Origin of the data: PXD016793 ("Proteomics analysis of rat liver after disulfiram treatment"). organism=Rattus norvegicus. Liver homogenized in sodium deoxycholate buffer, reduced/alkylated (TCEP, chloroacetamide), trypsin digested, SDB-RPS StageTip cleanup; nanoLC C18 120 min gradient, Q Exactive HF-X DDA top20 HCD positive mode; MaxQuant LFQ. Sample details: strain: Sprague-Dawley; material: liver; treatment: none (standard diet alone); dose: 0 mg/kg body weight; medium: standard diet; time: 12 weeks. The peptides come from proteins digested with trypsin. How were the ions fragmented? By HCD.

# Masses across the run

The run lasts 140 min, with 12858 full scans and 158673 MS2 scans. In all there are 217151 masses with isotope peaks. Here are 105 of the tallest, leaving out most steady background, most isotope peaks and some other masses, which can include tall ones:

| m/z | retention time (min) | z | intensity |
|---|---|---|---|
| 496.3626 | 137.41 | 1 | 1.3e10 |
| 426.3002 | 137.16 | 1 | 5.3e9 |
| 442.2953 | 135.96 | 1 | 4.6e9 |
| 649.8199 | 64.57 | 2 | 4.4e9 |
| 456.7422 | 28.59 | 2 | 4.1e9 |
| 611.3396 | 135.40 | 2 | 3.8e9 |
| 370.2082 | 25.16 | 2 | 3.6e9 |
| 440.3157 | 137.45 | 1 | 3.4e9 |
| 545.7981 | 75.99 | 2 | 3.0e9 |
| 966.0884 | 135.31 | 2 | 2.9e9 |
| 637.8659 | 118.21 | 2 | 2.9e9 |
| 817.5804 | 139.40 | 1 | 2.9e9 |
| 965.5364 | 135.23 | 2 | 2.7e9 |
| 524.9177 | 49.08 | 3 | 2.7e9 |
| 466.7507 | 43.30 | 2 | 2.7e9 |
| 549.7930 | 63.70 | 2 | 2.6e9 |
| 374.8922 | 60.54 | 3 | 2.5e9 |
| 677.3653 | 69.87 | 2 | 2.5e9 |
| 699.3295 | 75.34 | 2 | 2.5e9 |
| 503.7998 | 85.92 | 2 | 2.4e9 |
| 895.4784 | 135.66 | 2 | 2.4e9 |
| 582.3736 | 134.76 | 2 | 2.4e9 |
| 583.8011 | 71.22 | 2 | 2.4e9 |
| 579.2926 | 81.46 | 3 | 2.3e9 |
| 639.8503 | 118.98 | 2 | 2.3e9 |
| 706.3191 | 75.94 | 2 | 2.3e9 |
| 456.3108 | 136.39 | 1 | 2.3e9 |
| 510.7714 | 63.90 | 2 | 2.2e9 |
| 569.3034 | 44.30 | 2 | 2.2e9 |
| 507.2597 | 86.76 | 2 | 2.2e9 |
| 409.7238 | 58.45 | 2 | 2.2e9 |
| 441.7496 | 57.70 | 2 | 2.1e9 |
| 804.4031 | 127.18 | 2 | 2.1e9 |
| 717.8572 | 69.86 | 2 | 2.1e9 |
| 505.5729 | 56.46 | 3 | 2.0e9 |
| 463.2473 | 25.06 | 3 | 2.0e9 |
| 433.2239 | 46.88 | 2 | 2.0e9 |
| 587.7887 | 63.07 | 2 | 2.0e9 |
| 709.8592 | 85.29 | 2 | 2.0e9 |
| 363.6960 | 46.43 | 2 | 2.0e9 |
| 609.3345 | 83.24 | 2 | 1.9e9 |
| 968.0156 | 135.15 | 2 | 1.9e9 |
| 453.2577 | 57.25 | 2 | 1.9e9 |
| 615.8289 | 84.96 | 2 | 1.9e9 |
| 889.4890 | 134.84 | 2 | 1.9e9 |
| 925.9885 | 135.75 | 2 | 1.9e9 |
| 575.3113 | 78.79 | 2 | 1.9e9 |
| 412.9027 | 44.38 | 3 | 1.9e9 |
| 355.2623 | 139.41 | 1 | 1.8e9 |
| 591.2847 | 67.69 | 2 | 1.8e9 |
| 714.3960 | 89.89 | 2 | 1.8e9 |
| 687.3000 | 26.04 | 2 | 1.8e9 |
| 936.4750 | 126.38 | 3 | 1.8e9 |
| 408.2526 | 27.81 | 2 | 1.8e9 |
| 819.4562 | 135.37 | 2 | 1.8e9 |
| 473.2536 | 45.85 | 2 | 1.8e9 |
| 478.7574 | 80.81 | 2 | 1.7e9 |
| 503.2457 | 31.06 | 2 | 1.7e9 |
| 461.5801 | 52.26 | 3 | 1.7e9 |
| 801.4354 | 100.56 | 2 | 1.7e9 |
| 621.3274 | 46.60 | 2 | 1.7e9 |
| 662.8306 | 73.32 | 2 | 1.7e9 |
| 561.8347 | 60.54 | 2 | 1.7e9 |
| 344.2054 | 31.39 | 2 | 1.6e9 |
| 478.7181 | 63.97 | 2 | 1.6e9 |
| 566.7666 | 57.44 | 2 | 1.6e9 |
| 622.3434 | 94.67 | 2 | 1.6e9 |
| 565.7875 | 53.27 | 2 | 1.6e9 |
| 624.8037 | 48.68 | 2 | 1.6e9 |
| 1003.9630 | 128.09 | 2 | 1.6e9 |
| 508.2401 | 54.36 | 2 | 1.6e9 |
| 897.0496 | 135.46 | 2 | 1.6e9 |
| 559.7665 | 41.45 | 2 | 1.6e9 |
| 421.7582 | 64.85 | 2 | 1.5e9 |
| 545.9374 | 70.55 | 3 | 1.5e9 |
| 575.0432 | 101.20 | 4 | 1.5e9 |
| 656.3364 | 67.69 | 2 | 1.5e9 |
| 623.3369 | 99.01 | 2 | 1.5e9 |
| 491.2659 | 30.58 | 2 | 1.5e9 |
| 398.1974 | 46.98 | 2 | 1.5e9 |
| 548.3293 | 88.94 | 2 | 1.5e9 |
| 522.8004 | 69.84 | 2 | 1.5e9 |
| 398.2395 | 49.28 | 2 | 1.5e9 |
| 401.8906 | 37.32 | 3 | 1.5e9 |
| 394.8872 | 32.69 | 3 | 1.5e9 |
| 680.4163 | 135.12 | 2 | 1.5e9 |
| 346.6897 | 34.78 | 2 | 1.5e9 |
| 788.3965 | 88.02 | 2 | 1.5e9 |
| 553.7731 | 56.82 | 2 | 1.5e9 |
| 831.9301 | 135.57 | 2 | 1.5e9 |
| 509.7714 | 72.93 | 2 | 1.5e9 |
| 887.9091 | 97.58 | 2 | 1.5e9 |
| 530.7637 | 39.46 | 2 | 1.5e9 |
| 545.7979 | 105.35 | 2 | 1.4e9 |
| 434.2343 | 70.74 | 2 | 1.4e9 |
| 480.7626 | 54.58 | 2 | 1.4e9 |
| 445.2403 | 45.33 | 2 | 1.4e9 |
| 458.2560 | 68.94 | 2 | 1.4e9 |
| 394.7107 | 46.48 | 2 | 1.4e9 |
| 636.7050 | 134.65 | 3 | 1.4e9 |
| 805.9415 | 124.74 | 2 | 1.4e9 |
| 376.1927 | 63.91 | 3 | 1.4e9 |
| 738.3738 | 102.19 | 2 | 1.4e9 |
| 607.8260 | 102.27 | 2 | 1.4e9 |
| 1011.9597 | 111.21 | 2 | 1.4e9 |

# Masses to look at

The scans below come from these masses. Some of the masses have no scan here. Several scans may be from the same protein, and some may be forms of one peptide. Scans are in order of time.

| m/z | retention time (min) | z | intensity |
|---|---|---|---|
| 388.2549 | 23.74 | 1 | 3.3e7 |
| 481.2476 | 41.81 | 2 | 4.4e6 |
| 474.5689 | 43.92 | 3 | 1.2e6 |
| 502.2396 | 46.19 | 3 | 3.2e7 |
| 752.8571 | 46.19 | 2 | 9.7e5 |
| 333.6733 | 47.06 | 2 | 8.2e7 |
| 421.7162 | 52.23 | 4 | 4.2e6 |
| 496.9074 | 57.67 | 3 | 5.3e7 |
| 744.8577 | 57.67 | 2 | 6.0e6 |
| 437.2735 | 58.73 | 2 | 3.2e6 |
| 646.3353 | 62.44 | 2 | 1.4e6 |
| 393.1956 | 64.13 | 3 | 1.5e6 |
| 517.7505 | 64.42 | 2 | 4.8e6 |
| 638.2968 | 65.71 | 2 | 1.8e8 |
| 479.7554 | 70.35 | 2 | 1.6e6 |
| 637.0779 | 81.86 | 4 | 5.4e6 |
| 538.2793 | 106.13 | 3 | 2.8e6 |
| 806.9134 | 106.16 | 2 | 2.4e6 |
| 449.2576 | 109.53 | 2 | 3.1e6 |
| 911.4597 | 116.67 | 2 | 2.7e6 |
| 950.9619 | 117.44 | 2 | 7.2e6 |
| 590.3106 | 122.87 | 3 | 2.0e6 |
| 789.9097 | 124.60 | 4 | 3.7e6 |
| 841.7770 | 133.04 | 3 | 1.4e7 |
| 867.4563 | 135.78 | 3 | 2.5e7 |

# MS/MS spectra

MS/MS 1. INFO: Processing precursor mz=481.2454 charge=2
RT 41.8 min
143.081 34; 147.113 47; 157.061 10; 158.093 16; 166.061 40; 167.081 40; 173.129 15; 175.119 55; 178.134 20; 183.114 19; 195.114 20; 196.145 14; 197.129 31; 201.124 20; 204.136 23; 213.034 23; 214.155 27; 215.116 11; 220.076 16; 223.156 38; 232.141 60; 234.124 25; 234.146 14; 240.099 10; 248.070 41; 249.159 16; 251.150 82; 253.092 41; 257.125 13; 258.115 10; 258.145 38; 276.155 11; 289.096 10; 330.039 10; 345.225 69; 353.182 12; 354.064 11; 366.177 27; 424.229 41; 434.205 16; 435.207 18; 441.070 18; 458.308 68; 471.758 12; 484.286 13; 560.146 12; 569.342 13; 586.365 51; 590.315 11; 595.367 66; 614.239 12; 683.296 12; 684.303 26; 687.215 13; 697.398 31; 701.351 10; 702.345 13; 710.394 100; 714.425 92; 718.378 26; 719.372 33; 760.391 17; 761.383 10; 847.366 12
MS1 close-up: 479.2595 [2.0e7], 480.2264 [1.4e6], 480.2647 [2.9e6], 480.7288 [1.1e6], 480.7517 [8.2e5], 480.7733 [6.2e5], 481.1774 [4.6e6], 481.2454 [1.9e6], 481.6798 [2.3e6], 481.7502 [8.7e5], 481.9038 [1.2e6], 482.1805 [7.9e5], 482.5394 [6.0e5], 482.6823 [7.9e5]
Call: SC[Carbamidomethyl]QQLIGR (90%)
From: Aldehyde oxidase 3 (Aox3, Q5QE80) (or a close relative)
Explained peaks: 714.425 is y6 | 345.225 is y3 | 458.308 is y4 | 232.141 is y2 | 175.119 is y1 | 586.365 is y5 | 248.070 is b2 | 697.398 is y6-NH3 | 220.076 is a2 | 158.093 is y1-NH3 | 569.342 is y5-NH3 | 215.116 is y2-NH3

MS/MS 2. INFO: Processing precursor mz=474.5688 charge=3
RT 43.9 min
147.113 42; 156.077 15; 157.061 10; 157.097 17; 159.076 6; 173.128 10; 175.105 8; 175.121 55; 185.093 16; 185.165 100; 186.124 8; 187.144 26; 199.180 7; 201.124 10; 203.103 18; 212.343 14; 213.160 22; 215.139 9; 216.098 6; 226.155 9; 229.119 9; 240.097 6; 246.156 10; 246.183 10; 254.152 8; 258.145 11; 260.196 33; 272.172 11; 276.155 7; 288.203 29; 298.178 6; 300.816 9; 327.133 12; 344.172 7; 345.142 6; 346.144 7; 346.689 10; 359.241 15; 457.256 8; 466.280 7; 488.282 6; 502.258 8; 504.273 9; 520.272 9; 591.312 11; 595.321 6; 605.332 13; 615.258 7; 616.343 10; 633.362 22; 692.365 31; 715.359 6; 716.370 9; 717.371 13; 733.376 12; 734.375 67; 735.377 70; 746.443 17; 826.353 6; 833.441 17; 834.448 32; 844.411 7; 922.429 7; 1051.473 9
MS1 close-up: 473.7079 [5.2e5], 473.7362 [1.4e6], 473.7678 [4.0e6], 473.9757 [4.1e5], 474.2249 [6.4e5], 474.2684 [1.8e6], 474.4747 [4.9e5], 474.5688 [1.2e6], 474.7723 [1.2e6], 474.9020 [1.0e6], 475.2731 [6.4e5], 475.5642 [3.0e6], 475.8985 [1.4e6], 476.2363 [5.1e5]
Call: VGTIEDDPEYRK (90%)
From: UPF3B, regulator of nonsense mediated mRNA decay (Upf3b, A0A0U1RRP3)
Explained peaks: 147.113 is y1 | 692.365 is y5 | 157.097 is b2 | 258.145 is b3 | 346.689 is y5++ | 1051.473 is y8 | 922.429 is y7 | 466.280 is y3 | 595.321 is y4

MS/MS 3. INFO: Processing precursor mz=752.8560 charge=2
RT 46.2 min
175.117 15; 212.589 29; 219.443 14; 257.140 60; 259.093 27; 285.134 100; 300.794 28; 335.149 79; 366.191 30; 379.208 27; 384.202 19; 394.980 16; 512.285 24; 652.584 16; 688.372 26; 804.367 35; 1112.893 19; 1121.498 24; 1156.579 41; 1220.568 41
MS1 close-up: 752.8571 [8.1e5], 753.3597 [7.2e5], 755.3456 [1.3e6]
Call: HFVGM[Oxidation]LPEKDC[Carbamidomethyl]R (90%)
From: Destrin (Dstn, Q7M0E3)
Explained peaks: 285.134 is b2 | 335.149 is y2 | 257.140 is a2 | 1156.579 is y10-CH4SO | 1220.568 is y10 | 804.367 is y6 | 366.191 is b3-H2O | 1121.498 is y9 | 384.202 is b3 | 175.117 is y1

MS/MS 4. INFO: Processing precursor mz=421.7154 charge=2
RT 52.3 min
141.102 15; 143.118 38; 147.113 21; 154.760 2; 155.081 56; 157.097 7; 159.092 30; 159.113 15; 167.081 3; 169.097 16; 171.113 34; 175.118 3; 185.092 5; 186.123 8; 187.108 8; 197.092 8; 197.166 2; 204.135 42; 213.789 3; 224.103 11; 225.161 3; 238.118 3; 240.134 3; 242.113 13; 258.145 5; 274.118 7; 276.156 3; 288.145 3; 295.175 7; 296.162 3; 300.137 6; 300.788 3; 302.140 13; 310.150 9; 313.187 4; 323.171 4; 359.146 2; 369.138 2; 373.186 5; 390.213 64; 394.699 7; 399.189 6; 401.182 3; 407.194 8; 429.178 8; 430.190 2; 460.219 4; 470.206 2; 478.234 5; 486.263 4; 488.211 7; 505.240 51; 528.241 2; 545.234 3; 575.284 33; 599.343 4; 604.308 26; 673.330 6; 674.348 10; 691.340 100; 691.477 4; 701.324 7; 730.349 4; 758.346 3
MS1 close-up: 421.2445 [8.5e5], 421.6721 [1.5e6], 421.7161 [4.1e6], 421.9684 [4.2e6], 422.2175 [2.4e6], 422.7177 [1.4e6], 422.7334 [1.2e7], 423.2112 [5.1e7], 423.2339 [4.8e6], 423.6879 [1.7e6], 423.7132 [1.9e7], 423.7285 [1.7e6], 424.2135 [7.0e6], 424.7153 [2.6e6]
Call: none found

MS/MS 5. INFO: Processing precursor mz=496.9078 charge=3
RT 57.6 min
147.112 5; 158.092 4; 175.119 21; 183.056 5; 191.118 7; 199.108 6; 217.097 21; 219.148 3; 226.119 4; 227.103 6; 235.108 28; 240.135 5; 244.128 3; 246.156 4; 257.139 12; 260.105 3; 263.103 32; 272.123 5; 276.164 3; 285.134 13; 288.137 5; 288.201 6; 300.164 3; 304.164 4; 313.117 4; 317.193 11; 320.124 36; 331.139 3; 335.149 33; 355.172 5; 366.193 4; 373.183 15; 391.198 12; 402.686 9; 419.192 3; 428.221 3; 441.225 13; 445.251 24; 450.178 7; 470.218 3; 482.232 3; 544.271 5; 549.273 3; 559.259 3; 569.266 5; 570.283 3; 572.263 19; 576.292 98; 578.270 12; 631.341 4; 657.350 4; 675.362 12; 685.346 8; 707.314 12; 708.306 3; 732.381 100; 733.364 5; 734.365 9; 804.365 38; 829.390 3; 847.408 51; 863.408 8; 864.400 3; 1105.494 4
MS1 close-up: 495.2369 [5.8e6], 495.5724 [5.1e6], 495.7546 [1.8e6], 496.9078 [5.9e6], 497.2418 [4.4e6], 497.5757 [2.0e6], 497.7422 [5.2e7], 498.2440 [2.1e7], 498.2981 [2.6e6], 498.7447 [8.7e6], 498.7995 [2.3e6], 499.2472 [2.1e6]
Compared with scan 3, the neutral mass is about 16.00 Da lighter. Recurring here: scan 3's b2, y1, y2 and y6.
Call: HFVGMLPEKDC[Carbamidomethyl]R (99%)
From: Destrin (Dstn, Q7M0E3)
Explained peaks: 804.365 is y6 | 335.149 is y2 | 175.119 is y1 | 572.263 is b5 | 285.134 is b2 | 441.225 is b4 | 257.139 is a2 | 707.314 is y5 | 578.270 is y4 | 402.686 is y6++ | 685.346 is b6 | 450.178 is y3 | 288.137 is int. VGM | 544.271 is a5 | 158.092 is y1-NH3 | 366.193 is b3-H2O | 657.350 is a6 | 304.164 is int. FVG
Further peaks fit a co-eluting peptide: FDGVMQAAR (2+), giving 246.156 is y2 | 263.103 is b2 | 317.193 is y3 | 320.124 is b3 | 419.192 is b4 | 445.251 is y4 | 576.292 is y5 | 675.362 is y6 | 732.381 is y7 | 847.408 is y8

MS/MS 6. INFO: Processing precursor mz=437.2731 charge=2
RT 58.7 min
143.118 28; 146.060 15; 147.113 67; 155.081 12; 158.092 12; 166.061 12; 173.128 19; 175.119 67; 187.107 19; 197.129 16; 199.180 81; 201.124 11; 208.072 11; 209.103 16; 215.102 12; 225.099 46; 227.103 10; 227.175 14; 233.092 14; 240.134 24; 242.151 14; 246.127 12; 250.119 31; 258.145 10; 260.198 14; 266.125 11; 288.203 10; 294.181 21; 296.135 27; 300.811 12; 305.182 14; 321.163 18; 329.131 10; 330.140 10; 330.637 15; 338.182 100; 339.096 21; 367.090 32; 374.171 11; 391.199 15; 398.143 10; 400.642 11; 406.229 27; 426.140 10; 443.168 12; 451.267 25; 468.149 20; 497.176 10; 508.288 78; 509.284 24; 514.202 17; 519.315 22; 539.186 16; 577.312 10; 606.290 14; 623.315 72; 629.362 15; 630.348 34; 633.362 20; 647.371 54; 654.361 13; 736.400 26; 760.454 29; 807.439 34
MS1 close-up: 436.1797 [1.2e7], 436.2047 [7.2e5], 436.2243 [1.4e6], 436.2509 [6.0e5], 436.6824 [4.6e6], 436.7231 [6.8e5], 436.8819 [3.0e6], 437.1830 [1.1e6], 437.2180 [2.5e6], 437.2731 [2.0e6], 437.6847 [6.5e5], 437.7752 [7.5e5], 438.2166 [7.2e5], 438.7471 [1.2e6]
Call: IIQLTGTK (99%)
From: Aldehyde oxidase 3 (Aox3, Q5QE80)
Explained peaks: 199.180 is a2 | 147.113 is y1 | 647.371 is y6 | 630.348 is y6-NH3 | 760.454 is y7 | 406.229 is y4 | 519.315 is y5 | 629.362 is y6-H2O | 227.175 is b2 | 305.182 is y3
Further peaks fit a co-eluting peptide: NYSHALDGLYR (3+), giving 175.119 is y1 | 338.182 is y2 | 451.267 is y3 | 508.288 is y4 | 623.315 is y5 | 736.400 is y6 | 807.439 is y7

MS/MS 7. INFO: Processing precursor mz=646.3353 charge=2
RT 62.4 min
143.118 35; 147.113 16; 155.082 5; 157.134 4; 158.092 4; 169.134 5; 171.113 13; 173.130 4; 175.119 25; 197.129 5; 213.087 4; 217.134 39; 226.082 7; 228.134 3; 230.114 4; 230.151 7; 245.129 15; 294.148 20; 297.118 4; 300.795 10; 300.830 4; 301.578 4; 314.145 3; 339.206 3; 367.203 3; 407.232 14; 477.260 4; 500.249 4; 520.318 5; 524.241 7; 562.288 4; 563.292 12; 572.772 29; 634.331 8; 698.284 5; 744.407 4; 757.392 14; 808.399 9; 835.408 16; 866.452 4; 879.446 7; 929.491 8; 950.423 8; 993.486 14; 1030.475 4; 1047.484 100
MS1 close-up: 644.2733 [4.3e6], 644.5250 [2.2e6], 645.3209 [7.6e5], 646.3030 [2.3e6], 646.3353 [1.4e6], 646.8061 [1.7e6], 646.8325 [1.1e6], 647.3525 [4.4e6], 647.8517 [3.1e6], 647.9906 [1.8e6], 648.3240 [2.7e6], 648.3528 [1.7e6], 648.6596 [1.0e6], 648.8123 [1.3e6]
Call: AVQNAC[Carbamidomethyl]QILM[Oxidation]K (90%)
From: Aldehyde oxidase 3 (Aox3, Q5QE80)
Explained peaks: 143.118 is a2 | 294.148 is y2 | 147.113 is y1 | 407.232 is y3 | 993.486 is y8 | 171.113 is b2 | 808.399 is y6 | 929.491 is y8-CH4SO | 879.446 is y7 | 230.151 is y2-CH4SO | 520.318 is y4 | 744.407 is y6-CH4SO | 314.145 is int. QNA

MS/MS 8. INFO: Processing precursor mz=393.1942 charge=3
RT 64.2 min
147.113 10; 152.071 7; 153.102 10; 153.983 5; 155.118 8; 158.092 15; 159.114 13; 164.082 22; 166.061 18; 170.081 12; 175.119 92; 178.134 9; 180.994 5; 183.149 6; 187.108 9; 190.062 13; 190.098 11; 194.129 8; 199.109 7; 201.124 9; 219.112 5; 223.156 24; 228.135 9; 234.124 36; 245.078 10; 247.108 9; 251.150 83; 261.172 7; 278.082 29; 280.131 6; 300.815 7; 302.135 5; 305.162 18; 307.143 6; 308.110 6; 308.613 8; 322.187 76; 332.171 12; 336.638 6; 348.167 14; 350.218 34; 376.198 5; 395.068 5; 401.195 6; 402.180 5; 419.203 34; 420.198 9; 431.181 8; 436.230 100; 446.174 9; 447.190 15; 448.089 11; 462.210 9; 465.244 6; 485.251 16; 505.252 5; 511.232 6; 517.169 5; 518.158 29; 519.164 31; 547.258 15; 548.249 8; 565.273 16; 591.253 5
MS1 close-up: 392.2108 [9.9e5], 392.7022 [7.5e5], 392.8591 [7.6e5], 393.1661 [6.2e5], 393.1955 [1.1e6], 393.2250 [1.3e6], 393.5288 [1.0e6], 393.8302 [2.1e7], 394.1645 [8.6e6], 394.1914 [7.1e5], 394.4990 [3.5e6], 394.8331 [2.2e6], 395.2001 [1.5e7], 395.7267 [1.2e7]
Call: RSAEDELAMR (55%); alternatively other (45%)
From: Exosome complex component RRP4 (Exosc2, A6JU28), if the peptide is right
Explained peaks: 175.119 is y1 | 158.092 is b3++ | 280.131 is b5++ | 401.195 is b7++ | 511.232 is y9++

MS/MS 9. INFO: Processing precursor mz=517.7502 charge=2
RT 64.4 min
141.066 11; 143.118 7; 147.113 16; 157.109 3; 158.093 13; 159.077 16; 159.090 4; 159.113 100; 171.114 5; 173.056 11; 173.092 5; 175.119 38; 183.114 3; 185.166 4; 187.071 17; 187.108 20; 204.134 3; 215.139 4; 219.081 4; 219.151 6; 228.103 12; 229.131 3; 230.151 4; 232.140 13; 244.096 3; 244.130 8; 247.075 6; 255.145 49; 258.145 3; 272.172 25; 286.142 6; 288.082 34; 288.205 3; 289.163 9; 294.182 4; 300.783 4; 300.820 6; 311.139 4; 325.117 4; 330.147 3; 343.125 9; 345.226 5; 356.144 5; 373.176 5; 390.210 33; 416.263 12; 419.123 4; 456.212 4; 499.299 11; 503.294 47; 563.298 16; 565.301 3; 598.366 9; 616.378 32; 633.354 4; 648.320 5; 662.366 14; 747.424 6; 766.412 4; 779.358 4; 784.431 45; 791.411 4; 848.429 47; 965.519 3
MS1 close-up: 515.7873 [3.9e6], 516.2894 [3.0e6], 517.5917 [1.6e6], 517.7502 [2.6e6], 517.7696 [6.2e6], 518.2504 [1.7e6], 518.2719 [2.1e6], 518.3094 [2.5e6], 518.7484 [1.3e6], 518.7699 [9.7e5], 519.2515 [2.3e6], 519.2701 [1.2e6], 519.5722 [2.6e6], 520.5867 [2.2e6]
Call: GDDMLITGGR (99%)
From: Aldehyde oxidase 3 (Aox3, Q5QE80)
Explained peaks: 503.294 is y5 | 175.119 is y1 | 288.082 is b3 | 390.210 is y4 | 616.378 is y6 | 232.140 is y2 | 158.093 is y1-NH3 | 173.056 is b2 | 598.366 is y6-H2O | 289.163 is y3 | 747.424 is y7 | 419.123 is b4 | 157.109 is y1-H2O

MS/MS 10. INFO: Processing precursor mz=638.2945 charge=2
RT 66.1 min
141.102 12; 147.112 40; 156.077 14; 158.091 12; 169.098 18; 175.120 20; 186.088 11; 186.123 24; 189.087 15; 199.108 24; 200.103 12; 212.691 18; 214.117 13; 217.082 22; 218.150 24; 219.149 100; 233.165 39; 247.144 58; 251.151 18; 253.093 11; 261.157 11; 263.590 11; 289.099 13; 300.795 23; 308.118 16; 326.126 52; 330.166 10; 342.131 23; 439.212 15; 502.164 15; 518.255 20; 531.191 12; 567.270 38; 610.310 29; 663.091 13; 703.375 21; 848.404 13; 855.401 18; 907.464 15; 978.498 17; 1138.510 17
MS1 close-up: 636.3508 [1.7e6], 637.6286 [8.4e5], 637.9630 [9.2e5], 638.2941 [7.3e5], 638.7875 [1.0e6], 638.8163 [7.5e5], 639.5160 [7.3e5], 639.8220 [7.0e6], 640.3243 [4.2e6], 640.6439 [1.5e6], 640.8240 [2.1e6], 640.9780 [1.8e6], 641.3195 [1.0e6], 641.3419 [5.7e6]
Call: no confident match

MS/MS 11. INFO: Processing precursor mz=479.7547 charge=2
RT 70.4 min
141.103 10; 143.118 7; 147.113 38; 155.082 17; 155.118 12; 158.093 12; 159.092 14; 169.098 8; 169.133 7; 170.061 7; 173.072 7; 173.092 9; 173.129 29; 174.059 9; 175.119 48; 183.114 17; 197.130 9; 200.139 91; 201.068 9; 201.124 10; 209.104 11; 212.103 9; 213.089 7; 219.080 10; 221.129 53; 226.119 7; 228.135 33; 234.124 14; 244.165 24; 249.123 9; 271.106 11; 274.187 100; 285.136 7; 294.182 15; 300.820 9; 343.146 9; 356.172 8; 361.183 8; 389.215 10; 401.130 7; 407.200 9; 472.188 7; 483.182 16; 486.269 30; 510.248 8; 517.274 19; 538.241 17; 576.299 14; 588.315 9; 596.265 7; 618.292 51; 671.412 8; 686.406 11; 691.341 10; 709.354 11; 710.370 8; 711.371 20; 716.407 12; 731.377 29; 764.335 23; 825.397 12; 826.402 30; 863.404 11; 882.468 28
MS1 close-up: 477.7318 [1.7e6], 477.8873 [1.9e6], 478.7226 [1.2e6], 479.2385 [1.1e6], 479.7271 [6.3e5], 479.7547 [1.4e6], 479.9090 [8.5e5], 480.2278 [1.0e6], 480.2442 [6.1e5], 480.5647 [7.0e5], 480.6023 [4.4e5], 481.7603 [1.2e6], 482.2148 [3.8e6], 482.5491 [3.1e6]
Call: NIIPNMEK (95%)
From: Small ribosomal subunit protein uS15m (Mrps15, Q5XI37)
Explained peaks: 200.139 is a2 | 618.292 is y5 | 147.113 is y1 | 228.135 is b2 | 731.377 is y6 | 407.200 is y3 | 343.146 is int. PNM | 472.188 is int. PNME

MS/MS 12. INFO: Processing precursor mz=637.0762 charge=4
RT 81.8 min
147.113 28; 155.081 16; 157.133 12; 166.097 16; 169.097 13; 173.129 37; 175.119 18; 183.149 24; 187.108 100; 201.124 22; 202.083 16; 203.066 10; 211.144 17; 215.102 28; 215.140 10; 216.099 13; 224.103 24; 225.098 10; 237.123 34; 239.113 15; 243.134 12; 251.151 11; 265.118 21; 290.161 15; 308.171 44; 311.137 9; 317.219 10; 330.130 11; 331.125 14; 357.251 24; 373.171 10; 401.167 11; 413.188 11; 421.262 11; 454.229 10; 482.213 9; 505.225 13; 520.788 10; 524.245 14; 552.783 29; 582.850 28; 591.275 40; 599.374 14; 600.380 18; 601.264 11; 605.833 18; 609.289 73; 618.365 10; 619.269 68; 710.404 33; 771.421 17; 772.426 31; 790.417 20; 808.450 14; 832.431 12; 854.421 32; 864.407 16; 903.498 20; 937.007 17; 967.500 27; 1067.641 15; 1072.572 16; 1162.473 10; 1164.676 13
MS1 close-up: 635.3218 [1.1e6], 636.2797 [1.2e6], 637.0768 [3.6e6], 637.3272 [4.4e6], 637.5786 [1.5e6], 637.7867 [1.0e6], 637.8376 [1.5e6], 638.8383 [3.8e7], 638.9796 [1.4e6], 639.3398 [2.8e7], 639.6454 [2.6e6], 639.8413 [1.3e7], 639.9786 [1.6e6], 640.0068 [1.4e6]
Call: DVDSQQPLQDPVGRPIMHQSGIK (90%)
From: a variant or close relative of Aldehyde oxidase 3 (Aox3, Q5QE80)
Explained peaks: 187.108 is a2 | 710.404 is y13++ | 215.102 is b2 | 147.113 is y1 | 937.007 is y17++ | 330.130 is b3 | 317.219 is y3

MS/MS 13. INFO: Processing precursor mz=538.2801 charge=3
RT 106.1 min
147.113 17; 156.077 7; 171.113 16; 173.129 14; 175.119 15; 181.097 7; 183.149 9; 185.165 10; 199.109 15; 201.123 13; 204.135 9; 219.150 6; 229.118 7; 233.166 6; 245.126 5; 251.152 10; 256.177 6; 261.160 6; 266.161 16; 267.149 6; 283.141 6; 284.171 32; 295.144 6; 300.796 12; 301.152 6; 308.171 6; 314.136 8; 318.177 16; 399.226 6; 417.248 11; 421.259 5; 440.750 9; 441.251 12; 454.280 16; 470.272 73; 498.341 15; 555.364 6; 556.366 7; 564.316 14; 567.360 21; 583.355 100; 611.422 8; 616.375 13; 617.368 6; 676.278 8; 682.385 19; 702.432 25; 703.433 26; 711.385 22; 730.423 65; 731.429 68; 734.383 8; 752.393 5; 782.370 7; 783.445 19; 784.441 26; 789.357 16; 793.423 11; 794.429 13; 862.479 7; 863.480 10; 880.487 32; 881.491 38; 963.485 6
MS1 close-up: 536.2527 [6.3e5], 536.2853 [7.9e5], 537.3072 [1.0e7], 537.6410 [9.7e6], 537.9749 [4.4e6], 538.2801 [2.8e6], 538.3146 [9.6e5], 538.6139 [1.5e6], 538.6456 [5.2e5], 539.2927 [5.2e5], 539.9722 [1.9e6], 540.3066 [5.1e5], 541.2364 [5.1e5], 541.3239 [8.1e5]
Call: SKESDELIFFVNGK (90%)
From: Aldehyde oxidase 3 (Aox3, Q5QE80)
Explained peaks: 711.385 is y6 | 147.113 is y1 | 789.357 is b7 | 318.177 is y3 | 199.109 is b2-NH3 | 564.316 is y5 | 417.248 is y4 | 204.135 is y2 | 676.278 is b6 | 301.152 is y3-NH3
Further peaks fit a co-eluting peptide: VRVDLFPTDIGLHK (3+), giving 256.177 is b2 | 284.171 is y2 | 454.280 is y4 | 470.272 is b4 | 567.360 is y5 | 583.355 is b5 | 682.385 is y6 | 730.423 is b6 | 880.487 is y8

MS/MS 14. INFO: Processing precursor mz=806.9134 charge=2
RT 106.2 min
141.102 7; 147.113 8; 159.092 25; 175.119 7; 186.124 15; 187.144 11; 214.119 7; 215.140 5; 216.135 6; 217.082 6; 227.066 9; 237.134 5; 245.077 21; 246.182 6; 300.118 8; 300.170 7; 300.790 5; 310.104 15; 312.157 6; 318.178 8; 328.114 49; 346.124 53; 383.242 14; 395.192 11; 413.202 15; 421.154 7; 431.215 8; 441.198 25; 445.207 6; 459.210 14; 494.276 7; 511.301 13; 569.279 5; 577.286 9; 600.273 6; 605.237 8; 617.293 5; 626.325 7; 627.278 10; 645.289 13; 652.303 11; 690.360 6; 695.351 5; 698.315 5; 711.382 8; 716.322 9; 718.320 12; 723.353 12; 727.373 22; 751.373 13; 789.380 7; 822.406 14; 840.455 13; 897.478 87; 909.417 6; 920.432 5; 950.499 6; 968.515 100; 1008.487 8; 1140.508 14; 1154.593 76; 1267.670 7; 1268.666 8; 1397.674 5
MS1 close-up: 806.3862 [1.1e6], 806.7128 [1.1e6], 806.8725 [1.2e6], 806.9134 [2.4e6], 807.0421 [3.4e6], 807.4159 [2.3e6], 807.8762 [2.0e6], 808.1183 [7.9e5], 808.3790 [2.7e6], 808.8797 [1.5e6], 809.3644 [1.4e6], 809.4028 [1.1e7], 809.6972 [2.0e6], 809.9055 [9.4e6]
The same neutral mass as scan 13, at another charge and at about the same time. Shared peaks include that scan's y1, y3 and y6.
Call: SKESDELIFFVNGK (90%)
From: Aldehyde oxidase 3 (Aox3, Q5QE80)
Explained peaks: 186.124 is y2-H2O | 395.192 is b7++ | 318.178 is y3 | 147.113 is y1 | 711.382 is y6 | 1268.666 is y11 | 626.325 is y11-NH3++ | 300.170 is y3-H2O | 216.135 is b2 | 1397.674 is y12

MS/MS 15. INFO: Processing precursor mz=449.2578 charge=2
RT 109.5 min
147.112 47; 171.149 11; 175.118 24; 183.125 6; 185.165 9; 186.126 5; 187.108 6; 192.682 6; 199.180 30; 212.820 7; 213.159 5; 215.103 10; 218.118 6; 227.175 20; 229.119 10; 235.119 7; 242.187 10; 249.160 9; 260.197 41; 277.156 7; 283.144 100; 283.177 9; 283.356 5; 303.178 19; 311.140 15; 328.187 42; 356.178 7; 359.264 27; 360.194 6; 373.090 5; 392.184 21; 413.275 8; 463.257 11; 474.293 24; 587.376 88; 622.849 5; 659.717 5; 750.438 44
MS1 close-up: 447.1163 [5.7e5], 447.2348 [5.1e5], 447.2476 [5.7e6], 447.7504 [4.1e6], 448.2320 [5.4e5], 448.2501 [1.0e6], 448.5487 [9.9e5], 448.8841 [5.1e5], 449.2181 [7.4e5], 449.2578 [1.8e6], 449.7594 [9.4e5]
Call: FYLDVLK (99%)
From: Aldehyde oxidase 3 (Aox3, Q5QE80)
Explained peaks: 283.144 is a2 | 587.376 is y5 | 147.112 is y1 | 750.438 is y6 | 328.187 is int. LDV | 260.197 is y2 | 359.264 is y3 | 474.293 is y4 | 392.184 is int. YLD | 311.140 is b2 | 242.187 is y2-H2O | 215.103 is int. DV | 229.119 is int. LD | 249.160 is int. YL-CO | 185.165 is int. VL-CO | 277.156 is int. YL | 187.108 is int. DV-CO | 213.159 is int. VL

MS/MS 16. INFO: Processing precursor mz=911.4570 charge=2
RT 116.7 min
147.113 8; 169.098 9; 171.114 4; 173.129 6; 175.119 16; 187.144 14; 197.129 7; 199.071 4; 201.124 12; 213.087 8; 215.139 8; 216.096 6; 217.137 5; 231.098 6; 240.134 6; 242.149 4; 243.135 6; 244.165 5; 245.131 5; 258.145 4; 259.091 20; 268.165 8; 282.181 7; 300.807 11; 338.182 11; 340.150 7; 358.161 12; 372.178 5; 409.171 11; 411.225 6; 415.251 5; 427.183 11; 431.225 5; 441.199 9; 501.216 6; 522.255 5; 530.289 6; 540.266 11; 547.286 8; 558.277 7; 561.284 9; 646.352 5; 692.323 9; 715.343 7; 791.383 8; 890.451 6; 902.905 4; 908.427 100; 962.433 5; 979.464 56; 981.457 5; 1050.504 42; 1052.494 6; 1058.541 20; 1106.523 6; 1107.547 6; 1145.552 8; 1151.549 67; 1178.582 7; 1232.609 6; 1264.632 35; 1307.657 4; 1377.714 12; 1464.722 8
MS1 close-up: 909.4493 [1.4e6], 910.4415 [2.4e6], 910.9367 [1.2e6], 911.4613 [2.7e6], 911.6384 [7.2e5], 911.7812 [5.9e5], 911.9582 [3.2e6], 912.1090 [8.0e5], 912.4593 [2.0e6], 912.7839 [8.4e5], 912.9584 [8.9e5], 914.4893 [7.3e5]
Call: EEVSLLTAAPGGMVEYR (99%)
From: Aldehyde oxidase 3 (Aox3, Q5QE80)
Explained peaks: 908.427 is y8 | 1151.549 is y11 | 979.464 is y9 | 1050.504 is y10 | 1264.632 is y12 | 259.091 is b2 | 175.119 is y1 | 187.144 is int. LT-CO | 201.124 is int. SL | 358.161 is b3 | 1377.714 is y13 | 540.266 is b5-H2O | 427.183 is b4-H2O | 338.182 is y2 | 169.098 is int. AP | 215.139 is int. LT | 340.150 is b3-H2O | 558.277 is b5 | 197.129 is int. LT-H2O | 240.134 is int. AAP | 231.098 is a2 | 173.129 is int. SL-CO | 415.251 is int. SLLT | 962.433 is y9-NH3

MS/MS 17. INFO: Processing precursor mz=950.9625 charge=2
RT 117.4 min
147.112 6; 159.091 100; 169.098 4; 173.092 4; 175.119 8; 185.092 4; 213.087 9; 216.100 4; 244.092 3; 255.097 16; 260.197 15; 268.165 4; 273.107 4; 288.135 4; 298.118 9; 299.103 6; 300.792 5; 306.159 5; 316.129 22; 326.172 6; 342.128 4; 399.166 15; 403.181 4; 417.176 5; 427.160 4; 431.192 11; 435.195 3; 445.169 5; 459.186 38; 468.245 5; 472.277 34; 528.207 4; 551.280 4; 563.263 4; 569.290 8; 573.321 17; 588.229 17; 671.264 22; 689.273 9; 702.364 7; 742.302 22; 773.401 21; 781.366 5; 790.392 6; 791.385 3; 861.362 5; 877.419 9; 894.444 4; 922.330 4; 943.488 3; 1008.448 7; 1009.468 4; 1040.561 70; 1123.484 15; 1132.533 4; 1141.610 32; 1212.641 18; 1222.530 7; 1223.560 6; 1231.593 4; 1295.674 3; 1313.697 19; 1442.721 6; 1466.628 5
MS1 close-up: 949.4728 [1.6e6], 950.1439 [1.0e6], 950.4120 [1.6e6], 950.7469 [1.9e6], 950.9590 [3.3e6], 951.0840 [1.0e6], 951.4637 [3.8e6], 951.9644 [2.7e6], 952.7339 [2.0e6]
Call: [Acetyl]-TEWETATPAVAETPDIK (99%)
From: Small ribosomal subunit protein uS7 (Rps5, P24050)
Explained peaks: 159.091 is imm(W) | 1040.561 is y10 | 459.186 is b3 | 472.277 is y4 | 1141.610 is y11 | 316.129 is int. EW | 742.302 is b6-H2O | 671.264 is b5-H2O | 773.401 is y7 | 1313.697 is y13 | 1212.641 is y12 | 573.321 is y5 | 588.229 is b4 | 255.097 is b2-H2O | 260.197 is y2 | 399.166 is int. WET-H2O | 431.192 is a3 | 298.118 is int. EW-H2O | 213.087 is int. PD | 689.273 is b5 | 569.290 is int. PAVAET | 702.364 is y6 | 1442.721 is y14 | 147.112 is y1 | 326.172 is int. PDI | 445.169 is int. EWE | 417.176 is int. WET | 861.362 is b7 | 468.245 is int. PAVAE | 427.160 is int. EWE-H2O | 173.092 is int. TA | 288.135 is int. EW-CO | 403.181 is int. ETAT | 273.107 is b2 | 268.165 is int. PAV | 185.092 is int. PD-CO | 169.098 is int. PA | 1295.674 is y13-H2O

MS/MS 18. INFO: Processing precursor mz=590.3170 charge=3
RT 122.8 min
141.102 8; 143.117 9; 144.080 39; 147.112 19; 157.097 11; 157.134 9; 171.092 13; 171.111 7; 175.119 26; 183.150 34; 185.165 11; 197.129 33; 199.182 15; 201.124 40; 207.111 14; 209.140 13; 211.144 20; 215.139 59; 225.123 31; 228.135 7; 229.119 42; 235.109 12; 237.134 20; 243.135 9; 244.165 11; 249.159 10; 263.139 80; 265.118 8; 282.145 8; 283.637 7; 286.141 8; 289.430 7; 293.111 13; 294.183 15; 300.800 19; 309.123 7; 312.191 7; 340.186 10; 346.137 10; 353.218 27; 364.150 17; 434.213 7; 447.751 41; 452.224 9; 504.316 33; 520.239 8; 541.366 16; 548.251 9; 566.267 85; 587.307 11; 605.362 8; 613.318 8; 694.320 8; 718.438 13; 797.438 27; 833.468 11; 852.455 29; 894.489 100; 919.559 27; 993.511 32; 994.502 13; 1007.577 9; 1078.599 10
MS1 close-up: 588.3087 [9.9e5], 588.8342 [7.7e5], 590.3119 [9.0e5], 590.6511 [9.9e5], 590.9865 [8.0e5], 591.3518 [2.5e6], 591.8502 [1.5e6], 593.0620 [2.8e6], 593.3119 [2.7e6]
Call: ELGVEYALPPLHFQR (99%)
From: Small ribosomal subunit protein uS15m (Mrps15, Q5XI37)
Explained peaks: 894.489 is y7 | 215.139 is a2 | 447.751 is y7++ | 225.123 is b2-H2O | 797.438 is y6 | 175.119 is y1 | 364.150 is int. EYA | 587.307 is y4 | 346.137 is int. EYA-H2O | 1078.599 is y9 | 1007.577 is y8 | 243.135 is b2 | 282.145 is b3-H2O | 286.141 is int. GVE

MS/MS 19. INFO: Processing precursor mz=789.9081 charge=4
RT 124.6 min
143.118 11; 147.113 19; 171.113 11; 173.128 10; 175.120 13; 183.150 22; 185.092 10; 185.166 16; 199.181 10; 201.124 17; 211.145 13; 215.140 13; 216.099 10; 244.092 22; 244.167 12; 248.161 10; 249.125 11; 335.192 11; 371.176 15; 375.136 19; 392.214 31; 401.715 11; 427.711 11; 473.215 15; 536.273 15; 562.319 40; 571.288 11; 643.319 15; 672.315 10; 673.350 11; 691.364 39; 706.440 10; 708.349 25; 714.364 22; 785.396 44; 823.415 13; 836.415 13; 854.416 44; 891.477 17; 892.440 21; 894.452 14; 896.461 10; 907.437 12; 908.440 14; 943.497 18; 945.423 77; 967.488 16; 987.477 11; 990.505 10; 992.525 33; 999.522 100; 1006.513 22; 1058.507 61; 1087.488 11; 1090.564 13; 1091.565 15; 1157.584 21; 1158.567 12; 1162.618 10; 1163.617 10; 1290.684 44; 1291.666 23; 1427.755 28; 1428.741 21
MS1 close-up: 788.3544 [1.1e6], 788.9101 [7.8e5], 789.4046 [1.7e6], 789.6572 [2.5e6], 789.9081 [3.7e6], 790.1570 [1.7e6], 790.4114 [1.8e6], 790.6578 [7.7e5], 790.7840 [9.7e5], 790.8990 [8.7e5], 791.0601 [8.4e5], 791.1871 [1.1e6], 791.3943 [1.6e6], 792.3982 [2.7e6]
Call: ISHFSAAAC[Carbamidomethyl]LVPIC[Carbamidomethyl]SLHGAAVTTVEGIGSTK via the M+2 peak (99%)
From: Aldehyde oxidase 3 (Aox3, Q5QE80)
Explained peaks: 999.522 is y20++ | 945.423 is b9 | 1058.507 is b10 | 1290.684 is y14 | 785.396 is b8 | 562.319 is y6 | 691.364 is y7 | 992.525 is y10 | 392.214 is y4 | 1427.755 is y15 | 708.349 is int. PIC[Carbamidomethyl]SLH | 714.364 is b7 | 183.150 is int. PI-CO | 1157.584 is b11 | 147.113 is y1 | 891.477 is y9 | 201.124 is b2 | 473.215 is b9++ | 371.176 is int. PIC[Carbamidomethyl] | 643.319 is b6 | 894.452 is y18++ | 211.145 is int. PI | 143.118 is int. AV-CO | 171.113 is int. AV | 673.350 is y7-H2O | 571.288 is int. PIC[Carbamidomethyl]SL | 335.192 is y3 | 248.161 is y2 | 1163.617 is y12 isotope | 990.505 is y20-H2O++ | 173.128 is a2 | 1162.618 is y12

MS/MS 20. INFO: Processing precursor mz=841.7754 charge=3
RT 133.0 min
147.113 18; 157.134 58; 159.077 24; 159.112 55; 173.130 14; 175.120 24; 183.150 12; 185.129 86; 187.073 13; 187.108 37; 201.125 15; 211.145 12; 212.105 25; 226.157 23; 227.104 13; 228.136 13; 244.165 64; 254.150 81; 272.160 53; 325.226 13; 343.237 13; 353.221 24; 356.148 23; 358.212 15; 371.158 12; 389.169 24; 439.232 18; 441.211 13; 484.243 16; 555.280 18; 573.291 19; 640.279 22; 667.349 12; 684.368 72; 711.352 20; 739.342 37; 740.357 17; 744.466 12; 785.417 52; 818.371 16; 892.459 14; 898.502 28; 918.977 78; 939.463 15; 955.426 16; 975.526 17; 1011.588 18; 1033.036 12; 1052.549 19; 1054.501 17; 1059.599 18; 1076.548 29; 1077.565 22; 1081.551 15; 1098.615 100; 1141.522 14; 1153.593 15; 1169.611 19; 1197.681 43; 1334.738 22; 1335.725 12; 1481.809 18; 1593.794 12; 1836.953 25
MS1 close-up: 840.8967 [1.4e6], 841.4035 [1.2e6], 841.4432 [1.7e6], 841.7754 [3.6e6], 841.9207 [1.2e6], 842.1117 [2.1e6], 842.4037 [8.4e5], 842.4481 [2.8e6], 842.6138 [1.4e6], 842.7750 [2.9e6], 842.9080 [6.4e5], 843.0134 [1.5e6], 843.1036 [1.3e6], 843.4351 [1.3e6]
Call: IASVSDIPEEFHVSLLTPTQNPK via the M+1 peak (99%)
From: Aldehyde oxidase 3 (Aox3, Q5QE80)
Explained peaks: 1098.615 is y10 | 185.129 is b2 | 254.150 is b3-H2O | 918.977 is y16++ | 684.368 is y6 | 244.165 is y2 | 157.134 is a2 | 159.112 is int. SV-CO | 272.160 is b3 | 785.417 is y7 | 1197.681 is y11 | 739.342 is int. PEEFHV | 187.108 is int. SV | 1076.548 is y19++ | 898.502 is y8 | 1836.953 is y16 | 212.105 is int. NP | 159.077 is int. AS | 389.169 is int. SVSD | 353.221 is b4-H2O | 226.157 is y2-H2O | 356.148 is int. PEE | 1334.738 is y12 | 573.291 is b6 | 1169.611 is y21++ | 1481.809 is y13 | 147.113 is y1 | 555.280 is b6-H2O | 1011.588 is y9 | 975.526 is y17++ | 358.212 is y3 | 201.125 is int. SL | 173.130 is int. SL-CO | 227.104 is int. PE | 441.211 is int. PTQN | 183.150 is int. IP-CO | 211.145 is int. IP | 667.349 is y6-NH3 | 1033.036 is y18++

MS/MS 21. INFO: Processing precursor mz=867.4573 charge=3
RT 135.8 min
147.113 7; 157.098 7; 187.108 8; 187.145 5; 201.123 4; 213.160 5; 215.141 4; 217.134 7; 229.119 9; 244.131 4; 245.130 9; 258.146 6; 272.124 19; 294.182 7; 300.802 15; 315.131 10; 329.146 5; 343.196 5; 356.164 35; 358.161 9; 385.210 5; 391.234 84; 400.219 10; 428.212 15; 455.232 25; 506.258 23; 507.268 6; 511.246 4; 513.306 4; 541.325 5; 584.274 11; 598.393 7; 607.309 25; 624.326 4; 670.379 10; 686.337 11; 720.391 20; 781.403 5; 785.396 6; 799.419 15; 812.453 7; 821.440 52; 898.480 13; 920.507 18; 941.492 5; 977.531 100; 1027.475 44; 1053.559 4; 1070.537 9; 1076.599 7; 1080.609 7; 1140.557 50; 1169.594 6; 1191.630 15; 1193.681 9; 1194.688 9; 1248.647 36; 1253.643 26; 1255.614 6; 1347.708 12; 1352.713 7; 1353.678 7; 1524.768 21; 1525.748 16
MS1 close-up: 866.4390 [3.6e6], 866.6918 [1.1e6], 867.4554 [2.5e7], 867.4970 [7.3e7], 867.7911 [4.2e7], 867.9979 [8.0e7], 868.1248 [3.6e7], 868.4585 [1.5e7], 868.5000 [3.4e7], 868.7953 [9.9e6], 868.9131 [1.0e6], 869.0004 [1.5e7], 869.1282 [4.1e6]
Call: C[Pyro-carbamidomethyl]IVVEEGKEILVGDVGVTITDPFK (70%); alternatively other (30%)
From: Destrin (Dstn, Q7M0E3), if the peptide is right
Explained peaks: 977.531 is y9 | 391.234 is y3 | 821.440 is y7 | 1140.557 is b10 | 1027.475 is b9 | 1248.647 is y12 | 356.164 is b3 | 1253.643 is b11 | 607.309 is y5 | 455.232 is b4 | 506.258 is y4 | 1524.768 is b14 | 720.391 is y6 | 272.124 is int. VGD | 920.507 is y8 | 1191.630 is y11 | 1347.708 is y13 | 584.274 is b5 | 229.119 is int. VE | 245.130 is int. PF | 358.161 is int. VEE | 294.182 is y2 | 157.098 is int. VG | 147.113 is y1 | 1076.599 is y10 | 1352.713 is b12 | 217.134 is int. PF-CO | 258.146 is int. KE | 213.160 is int. IV | 385.210 is int. LVGD | 187.145 is int. TI-CO | 329.146 is int. GDVG | 201.123 is int. VT | 215.141 is int. TI

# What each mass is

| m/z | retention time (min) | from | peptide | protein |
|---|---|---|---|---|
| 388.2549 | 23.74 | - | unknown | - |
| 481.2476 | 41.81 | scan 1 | SC[Carbamidomethyl]QQLIGR | Aox3 (or a close relative) |
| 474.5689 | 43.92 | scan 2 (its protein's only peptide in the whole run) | VGTIEDDPEYRK | Upf3b (rests on one peptide) |
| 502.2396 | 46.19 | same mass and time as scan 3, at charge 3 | HFVGM[Oxidation]LPEKDC[Carbamidomethyl]R | Dstn |
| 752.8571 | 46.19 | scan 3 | HFVGM[Oxidation]LPEKDC[Carbamidomethyl]R | Dstn |
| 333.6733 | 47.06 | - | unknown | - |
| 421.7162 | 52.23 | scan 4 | unknown | - |
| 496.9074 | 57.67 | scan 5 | HFVGMLPEKDC[Carbamidomethyl]R | Dstn |
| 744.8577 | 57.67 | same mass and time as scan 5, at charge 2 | HFVGMLPEKDC[Carbamidomethyl]R | Dstn |
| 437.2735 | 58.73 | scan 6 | IIQLTGTK | Aox3 |
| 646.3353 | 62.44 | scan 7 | AVQNAC[Carbamidomethyl]QILM[Oxidation]K | Aox3 |
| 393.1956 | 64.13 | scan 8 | RSAEDELAMR (uncertain) | Exosc2, if the peptide is right |
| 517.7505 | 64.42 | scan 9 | GDDMLITGGR | Aox3 |
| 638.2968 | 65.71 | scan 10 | unknown | - |
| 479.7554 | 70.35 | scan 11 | NIIPNMEK | Mrps15 |
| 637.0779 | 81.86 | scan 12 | DVDSQQPLQDPVGRPIMHQSGIK | a variant or close relative of Aox3 |
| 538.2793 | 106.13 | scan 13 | SKESDELIFFVNGK | Aox3 |
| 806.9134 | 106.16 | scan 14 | SKESDELIFFVNGK | Aox3 |
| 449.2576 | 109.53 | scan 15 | FYLDVLK | Aox3 |
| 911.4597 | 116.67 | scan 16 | EEVSLLTAAPGGMVEYR | Aox3 |
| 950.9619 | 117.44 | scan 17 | [Acetyl]-TEWETATPAVAETPDIK | Rps5 |
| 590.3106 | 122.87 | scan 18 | ELGVEYALPPLHFQR | Mrps15 |
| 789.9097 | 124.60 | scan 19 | ISHFSAAAC[Carbamidomethyl]LVPIC[Carbamidomethyl]SLHGAAVTTVEGIGSTK via the M+2 peak | Aox3 |
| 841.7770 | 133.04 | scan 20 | IASVSDIPEEFHVSLLTPTQNPK via the M+1 peak | Aox3 |
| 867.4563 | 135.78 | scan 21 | C[Pyro-carbamidomethyl]IVVEEGKEILVGDVGVTITDPFK (uncertain) | Dstn, if the peptide is right |

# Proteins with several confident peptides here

- Scans 1, 6, 7, 9, 12, 13, 14, 15, 16, 19 and 20: 10 peptides of Aldehyde oxidase 3 (Aox3, Q5QE80) or of its close relatives.
- Scans 11 and 18: 2 peptides of Small ribosomal subunit protein uS15m (Mrps15, Q5XI37). These scans cover residues 77-84 and 184-198 of its 257 residues.